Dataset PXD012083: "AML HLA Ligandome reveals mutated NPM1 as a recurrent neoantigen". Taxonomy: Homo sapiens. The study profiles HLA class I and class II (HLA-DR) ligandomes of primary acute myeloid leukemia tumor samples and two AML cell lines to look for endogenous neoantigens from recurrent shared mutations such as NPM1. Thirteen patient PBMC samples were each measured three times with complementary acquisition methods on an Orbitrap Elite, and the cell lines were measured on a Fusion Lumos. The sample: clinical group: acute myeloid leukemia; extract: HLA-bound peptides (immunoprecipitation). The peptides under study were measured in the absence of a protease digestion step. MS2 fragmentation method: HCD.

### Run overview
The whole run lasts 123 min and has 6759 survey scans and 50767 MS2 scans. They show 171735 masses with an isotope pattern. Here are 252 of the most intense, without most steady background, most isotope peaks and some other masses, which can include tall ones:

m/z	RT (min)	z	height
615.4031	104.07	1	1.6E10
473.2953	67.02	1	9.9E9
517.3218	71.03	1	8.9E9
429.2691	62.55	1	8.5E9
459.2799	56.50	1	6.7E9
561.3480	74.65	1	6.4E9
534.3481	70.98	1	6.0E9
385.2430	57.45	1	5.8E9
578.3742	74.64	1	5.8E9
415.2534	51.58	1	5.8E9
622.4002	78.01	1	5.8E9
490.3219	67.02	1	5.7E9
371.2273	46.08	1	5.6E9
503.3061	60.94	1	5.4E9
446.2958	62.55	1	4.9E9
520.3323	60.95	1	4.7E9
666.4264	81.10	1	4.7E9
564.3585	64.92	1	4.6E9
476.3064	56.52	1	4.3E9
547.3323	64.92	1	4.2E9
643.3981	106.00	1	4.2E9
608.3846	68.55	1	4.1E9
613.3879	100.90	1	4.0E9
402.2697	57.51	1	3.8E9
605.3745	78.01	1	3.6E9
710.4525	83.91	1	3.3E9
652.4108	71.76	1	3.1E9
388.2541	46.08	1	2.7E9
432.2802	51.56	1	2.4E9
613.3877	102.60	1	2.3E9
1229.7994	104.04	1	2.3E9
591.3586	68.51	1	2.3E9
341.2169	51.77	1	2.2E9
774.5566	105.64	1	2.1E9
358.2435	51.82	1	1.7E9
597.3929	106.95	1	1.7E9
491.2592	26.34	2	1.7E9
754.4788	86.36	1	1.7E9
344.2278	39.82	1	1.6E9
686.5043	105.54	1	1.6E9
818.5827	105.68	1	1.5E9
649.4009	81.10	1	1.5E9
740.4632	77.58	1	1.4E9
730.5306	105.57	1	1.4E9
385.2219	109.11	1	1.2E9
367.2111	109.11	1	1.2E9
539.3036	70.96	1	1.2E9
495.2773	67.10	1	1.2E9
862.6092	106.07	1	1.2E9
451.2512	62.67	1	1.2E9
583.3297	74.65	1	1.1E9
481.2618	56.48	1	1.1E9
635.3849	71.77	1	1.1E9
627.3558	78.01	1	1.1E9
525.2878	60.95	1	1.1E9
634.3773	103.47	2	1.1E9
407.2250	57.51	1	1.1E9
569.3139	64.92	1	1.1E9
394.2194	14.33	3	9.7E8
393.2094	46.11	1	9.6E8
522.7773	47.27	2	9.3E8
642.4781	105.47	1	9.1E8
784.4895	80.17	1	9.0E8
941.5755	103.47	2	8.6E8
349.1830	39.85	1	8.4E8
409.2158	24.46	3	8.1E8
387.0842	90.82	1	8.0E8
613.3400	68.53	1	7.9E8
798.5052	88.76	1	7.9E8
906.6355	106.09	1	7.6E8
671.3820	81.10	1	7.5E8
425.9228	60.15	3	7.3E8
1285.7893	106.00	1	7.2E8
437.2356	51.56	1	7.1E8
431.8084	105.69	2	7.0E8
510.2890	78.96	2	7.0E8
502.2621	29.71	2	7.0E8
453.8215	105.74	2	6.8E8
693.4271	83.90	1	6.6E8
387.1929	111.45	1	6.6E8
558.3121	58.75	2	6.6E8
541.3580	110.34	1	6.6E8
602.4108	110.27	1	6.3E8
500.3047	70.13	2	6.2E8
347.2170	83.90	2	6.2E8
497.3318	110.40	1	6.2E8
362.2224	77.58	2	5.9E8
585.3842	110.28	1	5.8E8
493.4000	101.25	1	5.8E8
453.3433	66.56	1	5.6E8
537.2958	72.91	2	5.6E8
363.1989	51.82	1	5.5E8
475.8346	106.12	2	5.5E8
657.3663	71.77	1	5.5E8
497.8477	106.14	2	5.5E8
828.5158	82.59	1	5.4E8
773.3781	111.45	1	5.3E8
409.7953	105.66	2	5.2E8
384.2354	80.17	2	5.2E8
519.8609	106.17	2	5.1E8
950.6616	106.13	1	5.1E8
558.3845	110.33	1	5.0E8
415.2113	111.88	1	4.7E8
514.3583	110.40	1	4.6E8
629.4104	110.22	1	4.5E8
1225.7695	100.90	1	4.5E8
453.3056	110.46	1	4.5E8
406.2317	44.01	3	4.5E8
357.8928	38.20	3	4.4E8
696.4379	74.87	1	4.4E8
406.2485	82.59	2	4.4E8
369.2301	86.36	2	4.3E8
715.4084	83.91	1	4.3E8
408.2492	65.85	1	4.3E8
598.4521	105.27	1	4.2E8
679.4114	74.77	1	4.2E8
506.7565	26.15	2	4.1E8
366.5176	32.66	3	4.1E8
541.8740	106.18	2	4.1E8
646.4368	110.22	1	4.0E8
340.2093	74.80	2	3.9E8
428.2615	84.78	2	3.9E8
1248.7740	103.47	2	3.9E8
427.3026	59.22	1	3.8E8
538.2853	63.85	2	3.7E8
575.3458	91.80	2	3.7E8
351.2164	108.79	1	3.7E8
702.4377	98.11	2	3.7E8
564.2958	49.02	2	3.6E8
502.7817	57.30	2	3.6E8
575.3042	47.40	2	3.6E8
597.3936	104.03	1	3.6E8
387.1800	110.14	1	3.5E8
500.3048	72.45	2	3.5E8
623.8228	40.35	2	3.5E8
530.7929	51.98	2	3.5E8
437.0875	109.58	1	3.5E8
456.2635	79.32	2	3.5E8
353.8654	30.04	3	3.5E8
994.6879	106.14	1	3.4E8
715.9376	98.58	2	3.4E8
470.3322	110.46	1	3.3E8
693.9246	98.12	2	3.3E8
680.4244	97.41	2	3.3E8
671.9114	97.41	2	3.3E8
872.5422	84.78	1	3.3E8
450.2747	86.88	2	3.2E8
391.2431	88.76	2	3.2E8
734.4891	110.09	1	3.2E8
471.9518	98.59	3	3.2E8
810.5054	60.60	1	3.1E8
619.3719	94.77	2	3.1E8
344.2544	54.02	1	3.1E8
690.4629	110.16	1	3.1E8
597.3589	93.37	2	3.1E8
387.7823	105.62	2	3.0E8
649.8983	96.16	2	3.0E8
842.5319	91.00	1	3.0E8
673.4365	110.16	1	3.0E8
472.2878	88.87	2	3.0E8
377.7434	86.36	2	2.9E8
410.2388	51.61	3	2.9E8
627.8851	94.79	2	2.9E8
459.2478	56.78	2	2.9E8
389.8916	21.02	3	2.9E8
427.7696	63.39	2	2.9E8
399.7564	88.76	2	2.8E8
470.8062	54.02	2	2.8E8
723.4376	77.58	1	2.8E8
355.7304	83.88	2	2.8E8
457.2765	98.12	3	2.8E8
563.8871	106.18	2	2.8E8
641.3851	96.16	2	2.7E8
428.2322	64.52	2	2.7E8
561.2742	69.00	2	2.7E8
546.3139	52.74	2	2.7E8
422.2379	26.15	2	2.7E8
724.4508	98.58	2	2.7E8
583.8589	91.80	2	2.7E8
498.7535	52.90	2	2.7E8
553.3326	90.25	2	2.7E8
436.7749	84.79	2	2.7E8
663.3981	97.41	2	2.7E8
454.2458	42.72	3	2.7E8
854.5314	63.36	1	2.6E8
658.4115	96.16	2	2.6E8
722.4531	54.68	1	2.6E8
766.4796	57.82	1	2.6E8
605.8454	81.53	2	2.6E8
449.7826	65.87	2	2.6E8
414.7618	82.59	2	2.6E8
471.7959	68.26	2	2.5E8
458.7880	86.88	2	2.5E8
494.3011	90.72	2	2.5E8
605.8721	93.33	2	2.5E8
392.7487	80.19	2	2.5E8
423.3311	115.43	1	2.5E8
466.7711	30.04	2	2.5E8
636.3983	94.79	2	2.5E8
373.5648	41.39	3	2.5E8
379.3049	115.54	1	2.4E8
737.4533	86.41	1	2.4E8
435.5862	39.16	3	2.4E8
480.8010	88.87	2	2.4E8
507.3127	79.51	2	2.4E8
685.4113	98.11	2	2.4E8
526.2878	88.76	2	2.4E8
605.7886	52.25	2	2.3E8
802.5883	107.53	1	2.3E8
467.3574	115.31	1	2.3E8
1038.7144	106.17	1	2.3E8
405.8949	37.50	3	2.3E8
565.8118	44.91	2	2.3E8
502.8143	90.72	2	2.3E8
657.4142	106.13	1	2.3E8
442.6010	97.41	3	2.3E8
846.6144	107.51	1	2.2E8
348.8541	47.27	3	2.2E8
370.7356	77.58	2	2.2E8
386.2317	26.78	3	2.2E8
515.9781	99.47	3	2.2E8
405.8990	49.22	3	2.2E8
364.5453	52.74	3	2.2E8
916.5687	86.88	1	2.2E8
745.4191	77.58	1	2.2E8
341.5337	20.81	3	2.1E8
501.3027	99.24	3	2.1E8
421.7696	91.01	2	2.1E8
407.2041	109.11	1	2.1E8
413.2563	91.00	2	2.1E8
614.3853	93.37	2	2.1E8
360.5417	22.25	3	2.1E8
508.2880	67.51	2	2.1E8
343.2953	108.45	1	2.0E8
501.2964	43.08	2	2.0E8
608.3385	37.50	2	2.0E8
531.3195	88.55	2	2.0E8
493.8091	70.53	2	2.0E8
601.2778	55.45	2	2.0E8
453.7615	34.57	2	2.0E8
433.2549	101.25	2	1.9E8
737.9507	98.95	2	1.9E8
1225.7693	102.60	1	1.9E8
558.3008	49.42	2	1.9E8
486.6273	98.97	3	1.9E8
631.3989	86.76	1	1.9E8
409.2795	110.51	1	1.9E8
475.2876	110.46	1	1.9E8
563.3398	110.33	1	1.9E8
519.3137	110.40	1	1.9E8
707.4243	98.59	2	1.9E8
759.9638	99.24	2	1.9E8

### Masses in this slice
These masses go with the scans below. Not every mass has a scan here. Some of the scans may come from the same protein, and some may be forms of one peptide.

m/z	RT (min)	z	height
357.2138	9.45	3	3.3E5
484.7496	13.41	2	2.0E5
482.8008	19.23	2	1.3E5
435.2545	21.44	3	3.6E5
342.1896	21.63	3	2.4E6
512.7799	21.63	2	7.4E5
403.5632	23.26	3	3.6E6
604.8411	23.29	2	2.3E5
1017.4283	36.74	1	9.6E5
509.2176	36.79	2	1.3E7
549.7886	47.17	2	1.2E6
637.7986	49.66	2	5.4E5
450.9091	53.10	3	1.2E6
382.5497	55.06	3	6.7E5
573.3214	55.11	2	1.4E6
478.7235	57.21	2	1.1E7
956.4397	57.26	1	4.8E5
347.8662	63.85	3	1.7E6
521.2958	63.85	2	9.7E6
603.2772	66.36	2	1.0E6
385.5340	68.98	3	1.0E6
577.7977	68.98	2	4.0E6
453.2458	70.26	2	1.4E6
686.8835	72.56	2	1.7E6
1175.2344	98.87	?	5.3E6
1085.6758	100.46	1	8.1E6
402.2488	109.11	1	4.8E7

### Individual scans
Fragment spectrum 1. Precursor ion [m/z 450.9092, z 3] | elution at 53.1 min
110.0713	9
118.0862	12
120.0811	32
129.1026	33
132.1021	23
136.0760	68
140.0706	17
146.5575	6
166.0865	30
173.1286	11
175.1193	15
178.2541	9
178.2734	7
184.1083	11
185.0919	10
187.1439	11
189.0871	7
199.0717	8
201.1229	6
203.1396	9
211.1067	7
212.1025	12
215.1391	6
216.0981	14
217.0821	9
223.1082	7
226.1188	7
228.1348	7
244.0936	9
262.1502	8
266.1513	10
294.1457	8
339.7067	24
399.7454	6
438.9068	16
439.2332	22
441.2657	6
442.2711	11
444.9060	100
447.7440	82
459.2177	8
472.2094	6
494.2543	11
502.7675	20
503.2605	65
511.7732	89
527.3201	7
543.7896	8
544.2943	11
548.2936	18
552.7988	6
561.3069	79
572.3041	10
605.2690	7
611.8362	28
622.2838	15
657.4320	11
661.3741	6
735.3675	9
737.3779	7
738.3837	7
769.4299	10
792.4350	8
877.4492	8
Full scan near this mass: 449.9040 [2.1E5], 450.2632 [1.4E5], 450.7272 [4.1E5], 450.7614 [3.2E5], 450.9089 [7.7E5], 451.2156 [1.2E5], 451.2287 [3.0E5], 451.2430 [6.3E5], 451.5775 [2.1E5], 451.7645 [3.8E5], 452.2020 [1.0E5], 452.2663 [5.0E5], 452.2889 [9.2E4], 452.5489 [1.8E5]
Fragment assignments:
y(1) 175.1193
y(2) 262.1502
y(5)^2+ 339.7067
y(7)^2+ 447.7440
y(8)^2+ 511.7732
y(9)^2+ 561.3069
y(10)^2+ 611.8362
y(4)-NH3 548.2936
y(5)-NH3 661.3741
y(7)-NH3 877.4492
y(8)-H2O^2+ 502.7675
y(8)-NH3^2+ 503.2605
y(9)-NH3^2+ 552.7988
b(2)-H2O 212.1025
b(4)-H2O 439.2332
precursor-H2O^3+ 444.9060
int(TV-CO) 173.1286
int(SE-CO) 189.0871
int(SE-H2O) 199.0717
int(TV) 201.1229
int(QS) 216.0981
int(SE) 217.0821
int(VQ) 228.1348
imm(F) 120.0811
Potential peptides:
1) QTVQSELFRSR - 0.99
From: Trafficking protein particle complex subunit 1 (TRAPPC1, Q9Y5R8)

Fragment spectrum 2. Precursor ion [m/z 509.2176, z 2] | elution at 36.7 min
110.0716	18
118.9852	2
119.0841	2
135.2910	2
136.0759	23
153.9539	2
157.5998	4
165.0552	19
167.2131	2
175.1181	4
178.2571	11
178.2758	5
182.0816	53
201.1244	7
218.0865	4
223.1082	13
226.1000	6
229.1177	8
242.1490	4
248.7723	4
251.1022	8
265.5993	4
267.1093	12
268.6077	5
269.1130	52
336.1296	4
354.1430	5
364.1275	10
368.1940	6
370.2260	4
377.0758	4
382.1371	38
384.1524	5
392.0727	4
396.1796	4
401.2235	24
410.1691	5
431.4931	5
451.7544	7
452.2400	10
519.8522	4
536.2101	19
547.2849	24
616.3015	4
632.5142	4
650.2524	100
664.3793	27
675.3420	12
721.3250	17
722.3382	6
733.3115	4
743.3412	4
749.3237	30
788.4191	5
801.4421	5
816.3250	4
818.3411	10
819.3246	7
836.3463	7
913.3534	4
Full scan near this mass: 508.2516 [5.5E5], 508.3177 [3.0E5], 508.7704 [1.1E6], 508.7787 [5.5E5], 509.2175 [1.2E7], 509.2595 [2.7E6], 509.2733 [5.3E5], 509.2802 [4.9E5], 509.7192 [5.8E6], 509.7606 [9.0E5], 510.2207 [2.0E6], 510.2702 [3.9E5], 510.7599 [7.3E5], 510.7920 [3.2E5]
Fragment assignments:
y(1) 182.0816
y(2) 269.1130
b(2) 267.1093
b(3) 382.1371
b(5) 536.2101
b(5)^2+ 268.6077
b(6) 650.2524
b(7) 749.3237
b(8) 836.3463
y(2)-H2O 251.1022
y(7)-H2O 733.3115
b(3)-H2O 364.1275
b(8)-H2O 818.3411
b(8)-NH3 819.3246
b(8)-NH3^2+ 410.1691
a(3) 354.1430
a(7) 721.3250
int(PGNV) 368.1940
int(DPGN) 384.1524
imm(H) 110.0716
imm(Y) 136.0759
Potential peptides:
1) HEDPGNVSY - 0.99
From: 26S proteasome regulatory subunit 10B (PSMC6, P62333)

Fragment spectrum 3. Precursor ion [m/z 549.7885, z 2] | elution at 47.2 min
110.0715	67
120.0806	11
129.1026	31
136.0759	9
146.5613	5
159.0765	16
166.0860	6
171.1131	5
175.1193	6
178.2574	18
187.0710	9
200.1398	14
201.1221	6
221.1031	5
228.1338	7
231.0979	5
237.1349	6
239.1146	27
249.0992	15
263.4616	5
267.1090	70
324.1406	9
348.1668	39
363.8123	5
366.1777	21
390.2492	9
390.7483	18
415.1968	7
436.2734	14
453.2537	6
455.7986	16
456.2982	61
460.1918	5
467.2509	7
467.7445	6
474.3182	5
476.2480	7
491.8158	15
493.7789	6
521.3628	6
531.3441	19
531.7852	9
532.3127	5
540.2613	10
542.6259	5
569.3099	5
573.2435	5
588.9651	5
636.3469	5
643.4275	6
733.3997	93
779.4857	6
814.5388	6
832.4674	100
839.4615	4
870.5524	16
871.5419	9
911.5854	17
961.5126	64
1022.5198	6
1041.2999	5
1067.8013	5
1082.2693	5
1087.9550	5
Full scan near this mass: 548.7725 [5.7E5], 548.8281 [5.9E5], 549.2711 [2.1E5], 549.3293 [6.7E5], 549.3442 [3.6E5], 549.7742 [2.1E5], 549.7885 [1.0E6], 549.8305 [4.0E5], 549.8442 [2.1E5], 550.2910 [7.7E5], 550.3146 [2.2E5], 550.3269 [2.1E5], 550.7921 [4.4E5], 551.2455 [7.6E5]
Fragment assignments:
y(1) 166.0860
y(5) 636.3469
y(6) 733.3997
y(7) 832.4674
y(8) 961.5126
b(2) 267.1090
b(3) 366.1777
b(8)^2+ 467.2509
b(2)-H2O 249.0992
b(3)-H2O 348.1668
a(2) 239.1146
int(NI-CO) 200.1398
int(NI) 228.1338
imm(H) 110.0715
imm(F) 120.0806
Potential peptides:
1) HEVPSRNIF - 0.99
From: Isocitrate dehydrogenase [NAD] subunit gamma, mitochondrial (IDH3G, P51553)

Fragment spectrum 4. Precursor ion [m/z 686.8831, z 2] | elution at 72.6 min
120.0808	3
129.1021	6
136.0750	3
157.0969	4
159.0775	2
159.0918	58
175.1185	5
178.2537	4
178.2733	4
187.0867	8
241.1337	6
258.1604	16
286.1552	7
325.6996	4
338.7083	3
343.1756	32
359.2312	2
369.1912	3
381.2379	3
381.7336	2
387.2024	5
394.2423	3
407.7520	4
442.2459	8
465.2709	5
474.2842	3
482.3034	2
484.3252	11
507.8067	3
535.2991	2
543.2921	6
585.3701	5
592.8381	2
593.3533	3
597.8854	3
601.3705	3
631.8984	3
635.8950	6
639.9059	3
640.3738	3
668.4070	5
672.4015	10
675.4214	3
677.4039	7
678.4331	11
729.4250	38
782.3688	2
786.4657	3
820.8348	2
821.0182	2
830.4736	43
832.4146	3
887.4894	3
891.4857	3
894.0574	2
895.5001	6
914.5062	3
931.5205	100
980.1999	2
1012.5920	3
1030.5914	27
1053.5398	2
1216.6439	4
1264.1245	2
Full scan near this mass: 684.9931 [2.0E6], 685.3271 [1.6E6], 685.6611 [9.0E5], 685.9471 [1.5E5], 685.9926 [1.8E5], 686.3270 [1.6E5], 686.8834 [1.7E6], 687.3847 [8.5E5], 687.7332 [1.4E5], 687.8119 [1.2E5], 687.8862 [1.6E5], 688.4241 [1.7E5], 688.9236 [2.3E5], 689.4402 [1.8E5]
Fragment assignments:
y(1) 175.1185
y(4) 484.3252
y(5) 585.3701
y(6) 672.4015
y(7) 729.4250
y(8) 830.4736
y(9) 931.5205
y(10) 1030.5914
b(2) 157.0969
b(3) 343.1756
b(4) 442.2459
b(5) 543.2921
a(2) 129.1021
int(TG) 159.0775
int(VW-CO) 258.1604
int(VW) 286.1552
int(WVT-H2O) 369.1912
int(WVT) 387.2024
imm(W) 159.0918
Potential peptides:
1) GVWVTTGSTPVLR - 0.99
From: F-box only protein 11 (FBXO11, Q86XK2)

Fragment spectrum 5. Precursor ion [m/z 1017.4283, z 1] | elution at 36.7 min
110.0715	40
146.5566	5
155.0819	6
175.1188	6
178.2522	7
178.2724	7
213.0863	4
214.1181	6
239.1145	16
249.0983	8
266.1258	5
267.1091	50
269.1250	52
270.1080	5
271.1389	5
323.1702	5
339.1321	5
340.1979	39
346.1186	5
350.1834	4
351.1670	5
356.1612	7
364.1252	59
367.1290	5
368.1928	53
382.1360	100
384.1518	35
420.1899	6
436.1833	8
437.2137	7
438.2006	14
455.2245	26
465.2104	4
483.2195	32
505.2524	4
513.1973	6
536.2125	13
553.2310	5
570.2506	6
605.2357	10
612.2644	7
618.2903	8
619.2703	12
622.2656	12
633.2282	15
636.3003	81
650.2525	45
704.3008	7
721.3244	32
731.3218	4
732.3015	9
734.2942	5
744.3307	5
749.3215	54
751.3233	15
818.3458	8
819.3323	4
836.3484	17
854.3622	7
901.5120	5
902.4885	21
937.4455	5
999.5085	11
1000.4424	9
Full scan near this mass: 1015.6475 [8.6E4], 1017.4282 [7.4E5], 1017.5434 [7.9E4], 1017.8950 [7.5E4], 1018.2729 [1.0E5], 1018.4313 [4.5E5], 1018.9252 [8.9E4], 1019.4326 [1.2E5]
The same neutral mass as scan 2, in a different charge state and at about the same time. Shared peaks include that scan's b(2), b(3), b(5), b(6), b(7) and b(8).
Fragment assignments:
y(6) 636.3003
y(7) 751.3233
b(2) 267.1091
b(3) 382.1360
b(5) 536.2125
b(6) 650.2525
b(7) 749.3215
b(8) 836.3484
y(6)-H2O 618.2903
y(6)-NH3 619.2703
y(7)-NH3 734.2942
b(6)-NH3 633.2282
b(7)-NH3 732.3015
b(8)-H2O 818.3458
b(8)-NH3 819.3323
a(2) 239.1145
a(7) 721.3244
int(PG) 155.0819
int(DP) 213.0863
int(NV) 214.1181
int(PGN) 269.1250
int(DPG) 270.1080
int(GNV) 271.1389
int(PGNV) 368.1928
int(DPGN) 384.1518
int(PGNVS) 455.2245
imm(H) 110.0715
Potential peptides:
1) HEDPGNVSY - 0.99
From: 26S proteasome regulatory subunit 10B (PSMC6, P62333)

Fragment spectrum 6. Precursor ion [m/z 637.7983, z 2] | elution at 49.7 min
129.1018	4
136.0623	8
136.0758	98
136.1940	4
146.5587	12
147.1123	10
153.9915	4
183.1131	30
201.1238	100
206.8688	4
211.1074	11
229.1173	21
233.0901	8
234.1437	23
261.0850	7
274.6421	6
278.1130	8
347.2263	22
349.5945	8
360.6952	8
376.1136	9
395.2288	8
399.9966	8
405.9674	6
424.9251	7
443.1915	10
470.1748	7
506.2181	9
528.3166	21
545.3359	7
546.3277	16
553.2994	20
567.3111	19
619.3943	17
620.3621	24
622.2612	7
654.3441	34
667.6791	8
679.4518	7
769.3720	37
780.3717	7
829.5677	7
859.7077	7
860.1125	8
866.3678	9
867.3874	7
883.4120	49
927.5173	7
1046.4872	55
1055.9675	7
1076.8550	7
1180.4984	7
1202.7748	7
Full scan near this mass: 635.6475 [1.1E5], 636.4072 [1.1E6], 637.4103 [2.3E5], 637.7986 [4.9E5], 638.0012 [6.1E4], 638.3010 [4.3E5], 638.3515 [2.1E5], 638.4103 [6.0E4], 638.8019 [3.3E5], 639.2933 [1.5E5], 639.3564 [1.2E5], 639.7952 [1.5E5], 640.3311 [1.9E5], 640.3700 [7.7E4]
Fragment assignments:
y(1) 147.1123
y(2) 234.1437
y(3) 347.2263
y(5) 567.3111
y(6) 654.3441
y(7) 769.3720
y(8) 883.4120
b(2) 229.1173
b(4) 506.2181
y(1)-H2O 129.1018
b(2)-H2O 211.1074
a(2) 201.1238
int(YN) 278.1130
imm(Y) 136.0758
Potential peptides:
1) EVYNDSGYLSK - 0.99
From: Breast cancer type 2 susceptibility protein (BRCA2, P51587)

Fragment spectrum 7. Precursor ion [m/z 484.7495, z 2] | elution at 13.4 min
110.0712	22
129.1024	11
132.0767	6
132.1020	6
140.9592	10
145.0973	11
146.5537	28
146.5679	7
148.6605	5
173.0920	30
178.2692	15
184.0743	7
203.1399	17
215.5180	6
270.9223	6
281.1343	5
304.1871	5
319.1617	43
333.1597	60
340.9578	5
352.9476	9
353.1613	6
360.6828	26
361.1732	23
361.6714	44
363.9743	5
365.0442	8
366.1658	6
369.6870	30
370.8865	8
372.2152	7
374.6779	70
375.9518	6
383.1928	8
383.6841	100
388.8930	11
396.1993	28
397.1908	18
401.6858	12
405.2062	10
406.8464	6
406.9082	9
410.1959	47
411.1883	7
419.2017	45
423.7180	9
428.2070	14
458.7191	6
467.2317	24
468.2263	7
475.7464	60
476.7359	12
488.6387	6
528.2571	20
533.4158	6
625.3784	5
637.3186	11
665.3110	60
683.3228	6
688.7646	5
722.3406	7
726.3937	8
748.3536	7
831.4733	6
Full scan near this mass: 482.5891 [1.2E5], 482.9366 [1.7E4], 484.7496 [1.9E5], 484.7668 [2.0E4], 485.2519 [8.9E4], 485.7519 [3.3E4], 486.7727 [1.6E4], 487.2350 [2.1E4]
Fragment assignments:
y(1) 132.1020
y(2) 203.1399
y(3) 304.1871
y(6) 726.3937
b(4) 528.2571
b(5) 665.3110
b(5)^2+ 333.1597
b(6)^2+ 383.6841
b(7)^2+ 419.2017
b(6)-H2O 748.3536
b(6)-H2O^2+ 374.6779
b(7)-H2O^2+ 410.1959
a(5) 637.3186
precursor-H2O^2+ 475.7464
int(TA-CO) 145.0973
int(TA) 173.0920
imm(H) 110.0712
Potential peptides:
1) NQREHTAL - 0.85
2) other - 0.15
From: Large ribosomal subunit protein eL33 (RPL35A, P18077)

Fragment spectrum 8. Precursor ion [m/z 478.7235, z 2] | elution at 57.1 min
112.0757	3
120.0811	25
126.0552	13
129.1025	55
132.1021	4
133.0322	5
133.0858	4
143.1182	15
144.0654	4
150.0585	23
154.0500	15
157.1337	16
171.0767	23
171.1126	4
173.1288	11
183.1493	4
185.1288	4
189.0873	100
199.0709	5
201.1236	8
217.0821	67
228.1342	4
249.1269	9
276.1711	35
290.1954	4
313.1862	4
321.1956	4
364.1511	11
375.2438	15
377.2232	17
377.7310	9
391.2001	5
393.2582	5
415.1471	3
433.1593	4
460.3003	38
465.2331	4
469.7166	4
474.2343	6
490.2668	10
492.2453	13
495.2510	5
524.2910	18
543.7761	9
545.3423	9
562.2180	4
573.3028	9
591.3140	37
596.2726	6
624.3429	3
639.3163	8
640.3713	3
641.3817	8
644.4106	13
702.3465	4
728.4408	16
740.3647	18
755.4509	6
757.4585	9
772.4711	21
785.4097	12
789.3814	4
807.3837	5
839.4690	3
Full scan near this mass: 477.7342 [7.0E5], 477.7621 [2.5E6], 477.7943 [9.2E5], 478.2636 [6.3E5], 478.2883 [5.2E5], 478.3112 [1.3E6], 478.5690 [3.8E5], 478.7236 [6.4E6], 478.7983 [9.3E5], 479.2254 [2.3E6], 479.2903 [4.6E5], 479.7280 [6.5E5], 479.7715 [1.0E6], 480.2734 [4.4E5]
Fragment assignments:
y(1) 150.0585
y(2) 249.1269
y(3) 377.2232
y(4) 524.2910
y(5) 639.3163
y(6) 740.3647
b(2) 217.0821
b(4) 433.1593
b(7) 807.3837
b(2)-H2O 199.0709
b(4)-H2O 415.1471
b(5)-H2O 562.2180
b(7)-H2O 789.3814
a(2) 189.0873
precursor-H2O^2+ 469.7166
int(TDF) 364.1511
int(DFK) 391.2001
int(DFKV) 490.2668
int(TDFK) 492.2453
imm(F) 120.0811
Potential peptides:
1) SETDFKVM - 0.99
From: Pre-mRNA-splicing regulator WTAP (WTAP, Q15007)

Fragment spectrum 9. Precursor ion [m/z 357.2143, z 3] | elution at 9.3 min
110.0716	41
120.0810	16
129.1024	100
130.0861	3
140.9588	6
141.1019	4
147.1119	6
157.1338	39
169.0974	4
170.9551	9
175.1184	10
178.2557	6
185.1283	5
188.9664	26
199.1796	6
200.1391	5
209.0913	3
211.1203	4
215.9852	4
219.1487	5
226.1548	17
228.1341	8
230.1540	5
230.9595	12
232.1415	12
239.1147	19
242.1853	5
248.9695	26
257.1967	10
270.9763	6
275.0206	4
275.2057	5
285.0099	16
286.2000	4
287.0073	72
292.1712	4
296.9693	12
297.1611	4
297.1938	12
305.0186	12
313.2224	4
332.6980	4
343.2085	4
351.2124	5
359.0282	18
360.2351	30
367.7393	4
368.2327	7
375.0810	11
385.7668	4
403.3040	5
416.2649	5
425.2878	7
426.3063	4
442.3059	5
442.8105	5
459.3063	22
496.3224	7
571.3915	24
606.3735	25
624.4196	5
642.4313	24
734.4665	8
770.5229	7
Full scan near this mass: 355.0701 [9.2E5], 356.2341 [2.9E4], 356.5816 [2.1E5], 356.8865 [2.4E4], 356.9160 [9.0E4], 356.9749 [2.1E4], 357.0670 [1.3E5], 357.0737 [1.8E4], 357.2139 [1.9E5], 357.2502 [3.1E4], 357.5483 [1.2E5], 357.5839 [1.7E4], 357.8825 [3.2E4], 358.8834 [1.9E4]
Fragment assignments:
y(1) 175.1184
y(2) 232.1415
y(3) 360.2351
y(4) 459.3063
y(4)^2+ 230.1540
y(5) 606.3735
y(6) 734.4665
y(6)^2+ 367.7393
y(7)^2+ 416.2649
b(2) 239.1147
y(3)-NH3 343.2085
b(5)-H2O^2+ 297.1611
a(2) 211.1203
precursor-H2O^3+ 351.2124
imm(H) 110.0716
imm(F) 120.0810
Potential peptides:
1) HTPKFVKGR - 0.99
From: Breast cancer type 2 susceptibility protein (BRCA2, P51587)

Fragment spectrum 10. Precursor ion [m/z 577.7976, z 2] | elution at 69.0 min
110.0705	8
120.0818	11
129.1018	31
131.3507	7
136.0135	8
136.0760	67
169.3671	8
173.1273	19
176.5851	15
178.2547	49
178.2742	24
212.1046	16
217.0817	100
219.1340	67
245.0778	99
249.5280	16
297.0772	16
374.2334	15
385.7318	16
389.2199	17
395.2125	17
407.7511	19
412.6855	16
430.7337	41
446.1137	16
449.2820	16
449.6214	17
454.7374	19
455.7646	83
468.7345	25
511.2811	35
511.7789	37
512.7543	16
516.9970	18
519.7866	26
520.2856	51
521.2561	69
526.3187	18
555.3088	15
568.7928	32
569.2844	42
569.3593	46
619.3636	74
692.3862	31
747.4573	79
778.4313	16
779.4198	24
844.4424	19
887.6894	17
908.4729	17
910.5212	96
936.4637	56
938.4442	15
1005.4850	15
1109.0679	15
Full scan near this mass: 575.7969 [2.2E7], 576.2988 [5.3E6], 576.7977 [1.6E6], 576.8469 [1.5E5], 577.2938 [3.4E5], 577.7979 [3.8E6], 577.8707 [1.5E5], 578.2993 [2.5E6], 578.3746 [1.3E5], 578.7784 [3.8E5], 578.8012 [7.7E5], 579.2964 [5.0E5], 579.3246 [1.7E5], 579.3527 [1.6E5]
Fragment assignments:
y(2) 219.1340
y(5) 619.3636
y(6) 747.4573
y(6)^2+ 374.2334
y(7) 910.5212
y(7)^2+ 455.7646
y(8)^2+ 520.2856
b(2) 245.0778
b(7) 936.4637
b(7)^2+ 468.7345
y(8)-H2O^2+ 511.2811
b(8)-H2O 1005.4850
a(2) 217.0817
a(7) 908.4729
precursor-H2O^2+ 568.7928
precursor-NH3^2+ 569.2844
imm(Y) 136.0760
y(8)-H2O^2+ iso1 511.7789
Potential peptides:
1) DEYKRLMSL - 0.99
From: Sarcosine dehydrogenase, mitochondrial (SARDH, Q9UL12)

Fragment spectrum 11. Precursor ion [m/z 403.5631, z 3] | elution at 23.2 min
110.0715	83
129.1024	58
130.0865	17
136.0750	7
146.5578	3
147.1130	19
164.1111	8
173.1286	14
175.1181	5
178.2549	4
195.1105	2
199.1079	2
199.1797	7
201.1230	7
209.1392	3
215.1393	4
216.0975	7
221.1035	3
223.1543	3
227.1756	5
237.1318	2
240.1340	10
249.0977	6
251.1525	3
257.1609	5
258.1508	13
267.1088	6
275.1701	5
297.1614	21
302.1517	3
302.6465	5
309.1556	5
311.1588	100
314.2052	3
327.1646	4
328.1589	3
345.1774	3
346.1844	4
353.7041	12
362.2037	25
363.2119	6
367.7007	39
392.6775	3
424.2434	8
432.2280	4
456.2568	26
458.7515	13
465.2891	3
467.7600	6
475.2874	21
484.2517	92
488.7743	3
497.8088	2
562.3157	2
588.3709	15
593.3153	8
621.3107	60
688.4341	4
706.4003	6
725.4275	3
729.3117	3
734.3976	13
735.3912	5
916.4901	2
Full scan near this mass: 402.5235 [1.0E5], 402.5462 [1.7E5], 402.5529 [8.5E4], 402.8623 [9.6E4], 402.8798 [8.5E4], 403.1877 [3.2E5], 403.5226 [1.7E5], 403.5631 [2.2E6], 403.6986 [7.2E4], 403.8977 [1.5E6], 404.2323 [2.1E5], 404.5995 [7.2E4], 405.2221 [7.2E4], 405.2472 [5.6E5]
Fragment assignments:
y(1) 147.1130
y(2) 275.1701
y(3) 362.2037
y(4) 475.2874
y(5) 588.3709
y(6) 725.4275
b(4) 484.2517
b(5) 621.3107
b(5)^2+ 311.1588
b(6) 734.3976
b(6)^2+ 367.7007
b(7)^2+ 424.2434
b(8)^2+ 467.7600
y(1)-H2O 129.1024
y(1)-NH3 130.0865
y(2)-H2O 257.1609
y(3)-NH3 345.1774
b(5)-H2O^2+ 302.1517
b(5)-NH3^2+ 302.6465
b(8)-H2O^2+ 458.7515
a(4) 456.2568
a(5) 593.3153
a(6) 706.4003
int(IS-CO) 173.1286
int(TP) 199.1079
int(LI-CO) 199.1797
int(IS) 201.1230
int(SQ) 216.0975
int(HL-CO) 223.1543
int(LI) 227.1756
int(EH-H2O) 249.0977
int(HL) 251.1525
int(EH) 267.1088
int(LIS) 314.2052
imm(H) 110.0715
Potential peptides:
1) RTPEHLISQK - 0.99
From: Breast cancer type 2 susceptibility protein (BRCA2, P51587)

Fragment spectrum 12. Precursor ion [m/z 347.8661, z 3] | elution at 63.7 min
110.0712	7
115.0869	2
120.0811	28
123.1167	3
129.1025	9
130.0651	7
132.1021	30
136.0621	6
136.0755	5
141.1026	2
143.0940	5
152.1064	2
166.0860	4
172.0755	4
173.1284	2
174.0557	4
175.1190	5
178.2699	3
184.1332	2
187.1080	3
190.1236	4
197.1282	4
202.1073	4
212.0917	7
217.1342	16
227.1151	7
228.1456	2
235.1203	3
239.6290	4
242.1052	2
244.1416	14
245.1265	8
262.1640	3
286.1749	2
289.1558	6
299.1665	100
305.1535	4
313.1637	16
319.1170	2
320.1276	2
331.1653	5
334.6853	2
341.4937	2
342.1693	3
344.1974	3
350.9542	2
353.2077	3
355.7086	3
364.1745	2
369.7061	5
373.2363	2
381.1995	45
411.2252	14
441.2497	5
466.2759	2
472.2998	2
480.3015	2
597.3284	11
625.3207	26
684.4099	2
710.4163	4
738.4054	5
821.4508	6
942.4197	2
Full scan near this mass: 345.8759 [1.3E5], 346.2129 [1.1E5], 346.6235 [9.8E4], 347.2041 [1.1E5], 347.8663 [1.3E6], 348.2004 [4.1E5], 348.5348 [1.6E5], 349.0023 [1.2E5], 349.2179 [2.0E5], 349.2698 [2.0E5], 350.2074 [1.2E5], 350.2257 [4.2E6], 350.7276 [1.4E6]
Fragment assignments:
y(1) 132.1021
b(2) 244.1416
b(3) 381.1995
b(4)^2+ 239.6290
b(5) 625.3207
b(5)^2+ 313.1637
b(6) 738.4054
b(6)^2+ 369.7061
y(3)-H2O 286.1749
b(2)-NH3 227.1151
b(3)-NH3 364.1745
b(7)-H2O^2+ 411.2252
a(3) 353.2077
a(5) 597.3284
int(PF-CO) 217.1342
int(HP) 235.1203
int(PF) 245.1265
imm(H) 110.0712
imm(F) 120.0811
Potential peptides:
1) SRHPFLTAL - 0.99
From: RAC-alpha serine/threonine-protein kinase (AKT1, P31749)

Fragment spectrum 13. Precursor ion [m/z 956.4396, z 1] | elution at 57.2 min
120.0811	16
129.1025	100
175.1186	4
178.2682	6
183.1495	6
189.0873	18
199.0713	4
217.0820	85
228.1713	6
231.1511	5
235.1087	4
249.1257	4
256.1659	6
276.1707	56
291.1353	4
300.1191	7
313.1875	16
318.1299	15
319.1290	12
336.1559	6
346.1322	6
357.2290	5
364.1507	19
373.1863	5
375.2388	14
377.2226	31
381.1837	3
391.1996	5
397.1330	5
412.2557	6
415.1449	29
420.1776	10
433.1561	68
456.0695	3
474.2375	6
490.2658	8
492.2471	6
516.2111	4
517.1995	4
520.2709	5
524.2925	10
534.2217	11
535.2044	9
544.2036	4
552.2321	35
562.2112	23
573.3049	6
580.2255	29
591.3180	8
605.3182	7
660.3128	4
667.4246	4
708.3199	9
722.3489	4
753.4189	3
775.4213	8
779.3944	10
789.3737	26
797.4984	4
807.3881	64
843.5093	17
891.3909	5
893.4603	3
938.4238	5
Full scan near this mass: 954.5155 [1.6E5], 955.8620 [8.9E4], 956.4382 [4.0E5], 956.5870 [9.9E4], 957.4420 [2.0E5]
Same neutral mass as scan 8, at another charge and at about the same time. The peaks in common include scan 8's b(2), b(4), b(7), y(2), y(3) and y(4).
Fragment assignments:
y(2) 249.1257
y(3) 377.2226
y(4) 524.2925
b(2) 217.0820
b(3) 318.1299
b(4) 433.1561
b(5) 580.2255
b(6) 708.3199
b(7) 807.3881
y(6)-H2O 722.3489
b(4)-H2O 415.1449
b(5)-H2O 562.2112
b(7)-H2O 789.3737
a(2) 189.0873
a(5) 552.2321
a(7) 779.3944
precursor-H2O 938.4238
int(KV) 228.1713
int(FK) 276.1707
int(TDF) 364.1507
int(FKV) 375.2388
int(DFK) 391.1996
int(DFKV) 490.2658
int(TDFK) 492.2471
imm(F) 120.0811
Potential peptides:
1) SETDFKVM - 0.99
From: Pre-mRNA-splicing regulator WTAP (WTAP, Q15007)

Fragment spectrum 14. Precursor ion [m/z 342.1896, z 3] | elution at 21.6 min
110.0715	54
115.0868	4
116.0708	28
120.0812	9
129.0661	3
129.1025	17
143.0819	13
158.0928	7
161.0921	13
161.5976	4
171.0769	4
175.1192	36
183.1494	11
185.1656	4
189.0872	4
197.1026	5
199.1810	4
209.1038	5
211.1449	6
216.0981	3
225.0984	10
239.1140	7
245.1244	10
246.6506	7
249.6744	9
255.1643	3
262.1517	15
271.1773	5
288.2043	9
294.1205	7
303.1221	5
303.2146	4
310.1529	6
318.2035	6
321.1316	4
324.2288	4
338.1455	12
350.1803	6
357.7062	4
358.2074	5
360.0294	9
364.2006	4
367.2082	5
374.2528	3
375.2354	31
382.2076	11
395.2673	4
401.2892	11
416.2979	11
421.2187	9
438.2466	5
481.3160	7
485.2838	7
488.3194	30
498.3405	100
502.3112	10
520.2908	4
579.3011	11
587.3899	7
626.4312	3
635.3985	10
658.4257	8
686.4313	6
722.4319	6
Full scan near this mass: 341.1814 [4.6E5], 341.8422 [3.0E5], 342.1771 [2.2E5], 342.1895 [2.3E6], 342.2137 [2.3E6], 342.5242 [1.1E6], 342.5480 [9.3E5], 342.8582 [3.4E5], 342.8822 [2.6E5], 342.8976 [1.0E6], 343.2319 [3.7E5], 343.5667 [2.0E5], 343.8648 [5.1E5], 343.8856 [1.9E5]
Fragment assignments:
y(1) 175.1192
y(2) 288.2043
y(3) 401.2892
y(4) 498.3405
y(4)^2+ 249.6744
y(5) 635.3985
y(5)^2+ 318.2035
y(6) 722.4319
b(2) 189.0872
y(1)-NH3 158.0928
y(2)-NH3 271.1773
y(4)-NH3 481.3160
b(2)-H2O 171.0769
a(2) 161.0921
int(PI-CO) 183.1494
int(SH-CO) 197.1026
int(PI) 211.1449
int(TN) 216.0981
int(SH) 225.0984
int(PIL) 324.2288
imm(H) 110.0715
Potential peptides:
1) STNSHPILR - 0.99
From: F-box only protein 11 (FBXO11, Q86XK2)

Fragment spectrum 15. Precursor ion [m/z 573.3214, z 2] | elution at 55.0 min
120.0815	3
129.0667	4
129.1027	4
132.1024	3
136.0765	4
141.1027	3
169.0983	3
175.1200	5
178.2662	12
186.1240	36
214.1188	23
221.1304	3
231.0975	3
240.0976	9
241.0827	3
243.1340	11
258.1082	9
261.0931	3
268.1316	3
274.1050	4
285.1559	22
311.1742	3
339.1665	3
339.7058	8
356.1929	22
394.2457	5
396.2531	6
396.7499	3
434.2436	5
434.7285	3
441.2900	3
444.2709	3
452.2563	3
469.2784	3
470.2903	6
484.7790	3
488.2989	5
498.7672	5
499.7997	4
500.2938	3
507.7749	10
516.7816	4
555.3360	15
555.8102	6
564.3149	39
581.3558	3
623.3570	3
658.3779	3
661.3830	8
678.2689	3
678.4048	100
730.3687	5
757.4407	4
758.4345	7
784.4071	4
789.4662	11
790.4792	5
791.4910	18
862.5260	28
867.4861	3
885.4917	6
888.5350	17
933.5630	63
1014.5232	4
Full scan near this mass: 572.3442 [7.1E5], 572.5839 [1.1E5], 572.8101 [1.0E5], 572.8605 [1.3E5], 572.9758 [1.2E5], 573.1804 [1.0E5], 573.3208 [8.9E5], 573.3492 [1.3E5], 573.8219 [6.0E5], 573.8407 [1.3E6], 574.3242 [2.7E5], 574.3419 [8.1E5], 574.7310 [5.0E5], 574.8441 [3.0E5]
Fragment assignments:
y(1) 132.1024
y(6) 789.4662
y(7) 888.5350
b(2) 258.1082
b(7) 885.4917
b(8)^2+ 507.7749
y(2)-H2O 243.1340
y(8)-H2O^2+ 499.7997
y(8)-NH3^2+ 500.2938
b(2)-H2O 240.0976
b(2)-NH3 241.0827
b(3)-H2O 339.1665
b(5)-H2O 623.3570
b(7)-H2O 867.4861
b(7)-H2O^2+ 434.2436
b(8)-H2O^2+ 498.7672
precursor-H2O^2+ 564.3149
Potential peptides:
1) EQVKRIMEL - 0.99
From: Mitogen-activated protein kinase kinase kinase 4 (MAP3K4, Q9Y6R4)

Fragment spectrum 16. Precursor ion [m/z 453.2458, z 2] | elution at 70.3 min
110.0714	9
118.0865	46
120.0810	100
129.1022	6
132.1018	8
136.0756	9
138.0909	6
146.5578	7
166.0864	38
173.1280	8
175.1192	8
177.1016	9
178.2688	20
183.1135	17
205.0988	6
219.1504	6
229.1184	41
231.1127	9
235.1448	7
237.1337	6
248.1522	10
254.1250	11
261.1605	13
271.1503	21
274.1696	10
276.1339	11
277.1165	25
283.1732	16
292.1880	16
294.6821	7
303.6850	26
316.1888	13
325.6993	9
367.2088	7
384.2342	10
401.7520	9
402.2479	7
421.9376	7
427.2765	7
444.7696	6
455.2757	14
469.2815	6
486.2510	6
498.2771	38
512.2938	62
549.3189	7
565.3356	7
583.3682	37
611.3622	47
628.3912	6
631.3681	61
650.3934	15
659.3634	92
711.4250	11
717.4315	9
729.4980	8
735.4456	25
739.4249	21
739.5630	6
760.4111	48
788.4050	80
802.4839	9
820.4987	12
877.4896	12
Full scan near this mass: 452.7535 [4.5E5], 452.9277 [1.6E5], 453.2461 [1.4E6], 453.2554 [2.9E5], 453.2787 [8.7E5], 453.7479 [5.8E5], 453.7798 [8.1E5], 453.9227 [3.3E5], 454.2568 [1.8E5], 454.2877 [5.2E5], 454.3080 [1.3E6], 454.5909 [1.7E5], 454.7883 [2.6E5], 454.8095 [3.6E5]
Fragment assignments:
y(1) 118.0865
b(2) 271.1503
b(3) 384.2342
b(4) 455.2757
b(5) 512.2938
b(6) 659.3634
b(7) 788.4050
y(2)-H2O 229.1184
b(2)-NH3 254.1250
b(3)-NH3 367.2088
a(4) 427.2765
a(6) 631.3681
a(7) 760.4111
int(AGF) 276.1339
imm(F) 120.0810
Potential peptides:
1) NRIAGFEV - 0.90
From: F-box only protein 11 (FBXO11, Q86XK2)

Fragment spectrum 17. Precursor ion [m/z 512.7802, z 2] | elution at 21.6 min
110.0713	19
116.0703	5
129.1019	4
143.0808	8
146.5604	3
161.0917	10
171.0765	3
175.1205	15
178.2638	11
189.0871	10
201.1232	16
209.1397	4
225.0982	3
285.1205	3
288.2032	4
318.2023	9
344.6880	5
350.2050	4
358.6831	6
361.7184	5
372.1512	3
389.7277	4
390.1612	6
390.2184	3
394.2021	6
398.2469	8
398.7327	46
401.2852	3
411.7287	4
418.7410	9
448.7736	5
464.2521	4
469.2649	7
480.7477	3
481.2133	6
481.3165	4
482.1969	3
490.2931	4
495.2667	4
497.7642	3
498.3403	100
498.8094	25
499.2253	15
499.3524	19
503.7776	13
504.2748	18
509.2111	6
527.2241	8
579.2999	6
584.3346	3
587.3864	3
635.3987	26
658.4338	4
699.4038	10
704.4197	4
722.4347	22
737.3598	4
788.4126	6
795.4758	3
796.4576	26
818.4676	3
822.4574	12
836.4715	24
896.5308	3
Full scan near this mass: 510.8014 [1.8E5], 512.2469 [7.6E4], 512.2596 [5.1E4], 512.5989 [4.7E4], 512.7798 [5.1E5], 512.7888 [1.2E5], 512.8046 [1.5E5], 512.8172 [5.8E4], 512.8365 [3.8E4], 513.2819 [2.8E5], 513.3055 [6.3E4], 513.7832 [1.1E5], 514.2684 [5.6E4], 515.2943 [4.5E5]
The same neutral mass as scan 14, at another charge and at about the same time. Recurring here: scan 14's b(2), y(1), y(2), y(3), y(4), y(5), y(5)^2+ and y(6).
Fragment assignments:
y(1) 175.1205
y(2) 288.2032
y(3) 401.2852
y(4) 498.3403
y(5) 635.3987
y(5)^2+ 318.2023
y(6) 722.4347
y(6)^2+ 361.7184
y(7) 836.4715
y(7)^2+ 418.7410
y(8)^2+ 469.2649
b(2) 189.0871
b(4) 390.1612
b(5) 527.2241
b(7) 737.3598
y(4)-NH3 481.3165
y(6)-H2O 704.4197
y(7)-H2O 818.4676
b(2)-H2O 171.0765
b(3)-H2O 285.1205
b(4)-H2O 372.1512
b(5)-H2O 509.2111
a(2) 161.0917
a(5) 499.2253
precursor-H2O^2+ 503.7776
precursor-NH3^2+ 504.2748
int(SH) 225.0982
imm(H) 110.0713
Potential peptides:
1) STNSHPILR - 0.99
From: F-box only protein 11 (FBXO11, Q86XK2)

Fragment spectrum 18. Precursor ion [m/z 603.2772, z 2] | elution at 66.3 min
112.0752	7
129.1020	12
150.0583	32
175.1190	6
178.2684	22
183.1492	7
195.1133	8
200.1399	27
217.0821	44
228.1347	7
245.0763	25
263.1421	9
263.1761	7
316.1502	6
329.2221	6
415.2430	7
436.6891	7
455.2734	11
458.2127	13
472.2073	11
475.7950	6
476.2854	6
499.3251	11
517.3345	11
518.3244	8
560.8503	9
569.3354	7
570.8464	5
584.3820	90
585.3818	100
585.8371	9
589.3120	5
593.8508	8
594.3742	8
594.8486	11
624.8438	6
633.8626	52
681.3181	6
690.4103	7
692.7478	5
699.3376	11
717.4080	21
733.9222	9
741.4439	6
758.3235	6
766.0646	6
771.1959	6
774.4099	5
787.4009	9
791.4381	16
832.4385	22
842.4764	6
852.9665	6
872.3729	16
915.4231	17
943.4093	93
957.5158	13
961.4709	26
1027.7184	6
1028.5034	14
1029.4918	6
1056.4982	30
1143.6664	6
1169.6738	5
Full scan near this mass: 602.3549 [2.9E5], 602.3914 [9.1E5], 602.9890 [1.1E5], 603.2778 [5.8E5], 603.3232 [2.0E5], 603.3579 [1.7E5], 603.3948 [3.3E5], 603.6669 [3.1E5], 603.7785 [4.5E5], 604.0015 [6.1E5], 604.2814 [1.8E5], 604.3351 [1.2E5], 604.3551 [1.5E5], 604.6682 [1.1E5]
Fragment assignments:
y(1) 150.0583
y(2) 263.1421
y(6) 717.4080
y(7) 832.4385
y(8) 961.4709
b(2) 245.0763
b(6) 758.3235
b(7) 872.3729
b(7)^2+ 436.6891
b(8) 943.4093
b(8)^2+ 472.2073
b(9) 1056.4982
a(2) 217.0821
a(9) 1028.5034
int(IRNA) 455.2734
Potential peptides:
1) DEEDIRNAIM - 0.99
From: Isocitrate dehydrogenase [NAD] subunit gamma, mitochondrial (IDH3G, P51553)

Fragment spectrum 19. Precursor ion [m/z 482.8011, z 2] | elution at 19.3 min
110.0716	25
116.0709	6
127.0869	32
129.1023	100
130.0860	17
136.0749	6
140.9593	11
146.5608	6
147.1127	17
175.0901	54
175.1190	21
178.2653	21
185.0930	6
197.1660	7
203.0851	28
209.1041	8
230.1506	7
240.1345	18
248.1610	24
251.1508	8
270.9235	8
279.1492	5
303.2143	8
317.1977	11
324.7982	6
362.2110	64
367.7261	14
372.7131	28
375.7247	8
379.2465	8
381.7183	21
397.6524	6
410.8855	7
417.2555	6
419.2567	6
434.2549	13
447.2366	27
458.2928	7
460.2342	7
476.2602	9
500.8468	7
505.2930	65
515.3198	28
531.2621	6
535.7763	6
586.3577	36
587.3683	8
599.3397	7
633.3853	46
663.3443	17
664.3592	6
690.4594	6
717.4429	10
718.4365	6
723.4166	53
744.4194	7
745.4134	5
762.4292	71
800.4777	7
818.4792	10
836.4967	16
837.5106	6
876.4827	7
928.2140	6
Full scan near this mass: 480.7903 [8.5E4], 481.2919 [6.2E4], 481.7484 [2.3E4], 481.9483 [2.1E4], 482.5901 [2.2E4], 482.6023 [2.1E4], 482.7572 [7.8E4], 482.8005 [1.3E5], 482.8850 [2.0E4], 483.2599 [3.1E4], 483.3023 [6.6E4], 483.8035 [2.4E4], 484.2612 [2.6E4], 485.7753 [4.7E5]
Fragment assignments:
y(1) 147.1127
y(2) 248.1610
y(5) 515.3198
y(6) 586.3577
y(7) 723.4166
y(7)^2+ 362.2110
y(8) 836.4967
b(3) 379.2465
b(7) 717.4429
y(1)-H2O 129.1023
y(1)-NH3 130.0860
y(2)-H2O 230.1506
b(8)-H2O 800.4777
imm(H) 110.0716
Potential peptides:
1) KIHAGPITK - 0.99
From: 26S proteasome regulatory subunit 10B (PSMC6, P62333)

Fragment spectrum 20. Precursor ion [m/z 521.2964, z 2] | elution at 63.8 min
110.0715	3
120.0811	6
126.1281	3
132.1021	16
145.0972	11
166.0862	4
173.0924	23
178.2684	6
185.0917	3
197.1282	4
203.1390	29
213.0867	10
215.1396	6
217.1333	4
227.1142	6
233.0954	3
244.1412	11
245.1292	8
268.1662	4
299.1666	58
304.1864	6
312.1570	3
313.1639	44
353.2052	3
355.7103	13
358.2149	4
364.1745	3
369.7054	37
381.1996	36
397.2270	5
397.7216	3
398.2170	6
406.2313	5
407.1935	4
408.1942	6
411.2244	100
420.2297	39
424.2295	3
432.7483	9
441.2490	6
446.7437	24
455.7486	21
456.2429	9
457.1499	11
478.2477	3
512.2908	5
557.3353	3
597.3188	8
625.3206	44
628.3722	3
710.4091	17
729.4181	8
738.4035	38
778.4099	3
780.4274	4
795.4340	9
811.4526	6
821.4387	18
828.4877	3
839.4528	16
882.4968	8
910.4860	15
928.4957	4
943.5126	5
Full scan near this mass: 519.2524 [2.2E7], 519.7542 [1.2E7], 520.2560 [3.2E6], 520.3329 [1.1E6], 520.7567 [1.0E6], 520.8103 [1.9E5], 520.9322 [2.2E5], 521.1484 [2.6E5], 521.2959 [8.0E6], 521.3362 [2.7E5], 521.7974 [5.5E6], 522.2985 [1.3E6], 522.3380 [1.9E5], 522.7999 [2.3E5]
Same neutral mass as scan 12, at another charge and at about the same time. Shared peaks include scan 12's b(2), b(3), b(5), b(5)^2+, b(6), b(6)^2+ and y(1).
Fragment assignments:
y(1) 132.1021
y(2) 203.1390
y(3) 304.1864
b(2) 244.1412
b(3) 381.1996
b(4) 478.2477
b(5) 625.3206
b(5)^2+ 313.1639
b(6) 738.4035
b(6)^2+ 369.7054
b(7) 839.4528
b(7)^2+ 420.2297
b(8) 910.4860
b(8)^2+ 455.7486
b(2)-NH3 227.1142
b(3)-NH3 364.1745
b(7)-H2O 821.4387
b(7)-H2O^2+ 411.2244
b(8)-H2O^2+ 446.7437
a(3) 353.2052
a(6) 710.4091
a(7) 811.4526
a(8) 882.4968
precursor-H2O^2+ 512.2908
int(TA-CO) 145.0972
int(TA) 173.0924
int(LT-H2O) 197.1282
int(LT) 215.1396
int(PF-CO) 217.1333
int(PF) 245.1292
int(PFL) 358.2149
imm(H) 110.0715
imm(F) 120.0811
Potential peptides:
1) SRHPFLTAL - 0.99
From: RAC-alpha serine/threonine-protein kinase (AKT1, P31749)

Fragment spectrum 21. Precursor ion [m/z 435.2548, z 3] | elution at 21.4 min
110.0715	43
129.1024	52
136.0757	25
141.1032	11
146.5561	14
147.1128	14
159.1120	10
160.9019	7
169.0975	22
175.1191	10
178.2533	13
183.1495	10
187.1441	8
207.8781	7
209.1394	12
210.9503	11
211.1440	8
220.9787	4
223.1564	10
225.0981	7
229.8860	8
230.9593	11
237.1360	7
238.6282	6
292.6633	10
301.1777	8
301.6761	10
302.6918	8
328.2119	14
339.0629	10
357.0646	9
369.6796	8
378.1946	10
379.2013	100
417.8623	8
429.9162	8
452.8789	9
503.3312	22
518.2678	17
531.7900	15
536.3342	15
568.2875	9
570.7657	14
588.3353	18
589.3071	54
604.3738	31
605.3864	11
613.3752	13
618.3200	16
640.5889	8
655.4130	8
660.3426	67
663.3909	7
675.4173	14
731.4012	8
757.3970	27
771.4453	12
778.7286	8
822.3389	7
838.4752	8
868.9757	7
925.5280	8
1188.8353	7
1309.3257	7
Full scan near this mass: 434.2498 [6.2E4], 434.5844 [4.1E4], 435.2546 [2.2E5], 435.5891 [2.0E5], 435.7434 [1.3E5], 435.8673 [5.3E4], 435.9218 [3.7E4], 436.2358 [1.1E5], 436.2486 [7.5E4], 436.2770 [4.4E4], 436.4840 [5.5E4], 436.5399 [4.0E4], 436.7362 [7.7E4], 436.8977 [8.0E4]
Fragment assignments:
y(1) 147.1128
y(4) 503.3312
y(5) 604.3738
y(5)^2+ 302.6918
y(6) 675.4173
y(7) 838.4752
y(8) 925.5280
y(9)^2+ 531.7900
y(10)^2+ 588.3353
y(1)-H2O 129.1024
imm(H) 110.0715
imm(Y) 136.0757
Potential peptides:
1) KLHSYATSIRK - 0.99
From: Isocitrate dehydrogenase [NAD] subunit gamma, mitochondrial (IDH3G, P51553)

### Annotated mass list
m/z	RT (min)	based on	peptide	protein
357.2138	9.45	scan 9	HTPKFVKGR	BRCA2
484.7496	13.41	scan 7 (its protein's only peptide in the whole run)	NQREHTAL	RPL35A (rests on one peptide)
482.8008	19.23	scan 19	KIHAGPITK	PSMC6
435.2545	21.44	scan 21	KLHSYATSIRK	IDH3G
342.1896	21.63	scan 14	STNSHPILR	FBXO11
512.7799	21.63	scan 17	STNSHPILR	FBXO11
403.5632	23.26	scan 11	RTPEHLISQK	BRCA2
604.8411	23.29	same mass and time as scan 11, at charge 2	RTPEHLISQK	BRCA2
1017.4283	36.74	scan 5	HEDPGNVSY	PSMC6
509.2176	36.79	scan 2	HEDPGNVSY	PSMC6
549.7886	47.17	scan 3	HEVPSRNIF	IDH3G
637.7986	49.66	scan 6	EVYNDSGYLSK	BRCA2
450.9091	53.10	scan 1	QTVQSELFRSR	TRAPPC1
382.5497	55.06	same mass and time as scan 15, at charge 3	EQVKRIMEL	MAP3K4
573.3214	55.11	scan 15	EQVKRIMEL	MAP3K4
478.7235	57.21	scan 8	SETDFKVM	WTAP
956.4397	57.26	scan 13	SETDFKVM	WTAP
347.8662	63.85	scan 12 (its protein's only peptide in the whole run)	SRHPFLTAL	AKT1 (rests on one peptide)
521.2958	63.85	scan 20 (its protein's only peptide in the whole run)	SRHPFLTAL	AKT1 (rests on one peptide)
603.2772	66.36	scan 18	DEEDIRNAIM	IDH3G
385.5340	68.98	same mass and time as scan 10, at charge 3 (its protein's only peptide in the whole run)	DEYKRLMSL	SARDH (rests on one peptide)
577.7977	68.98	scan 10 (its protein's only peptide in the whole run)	DEYKRLMSL	SARDH (rests on one peptide)
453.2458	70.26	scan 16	NRIAGFEV	FBXO11
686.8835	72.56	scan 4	GVWVTTGSTPVLR	FBXO11
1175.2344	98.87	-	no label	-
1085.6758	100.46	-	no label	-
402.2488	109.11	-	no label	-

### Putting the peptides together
- Scans 2, 5 and 19: 2 peptides of 26S proteasome regulatory subunit 10B (PSMC6, P62333). These scans cover residues 124-132 and 314-322 of its 389 residues.
- Scans 3, 18 and 21: 3 peptides of Isocitrate dehydrogenase [NAD] subunit gamma, mitochondrial (IDH3G, P51553). These scans cover residues 32-40, 96-105 and 340-350 of its 393 residues.
- Scans 4, 14, 16 and 17: 3 peptides of F-box only protein 11 (FBXO11, Q86XK2). These scans cover residues 477-484, 619-631 and 761-769 of its 927 residues.
- Scans 6, 9 and 11: 3 peptides of Breast cancer type 2 susceptibility protein (BRCA2, P51587). These scans cover residues 166-174, 1755-1765 and 2034-2043 of its 3418 residues.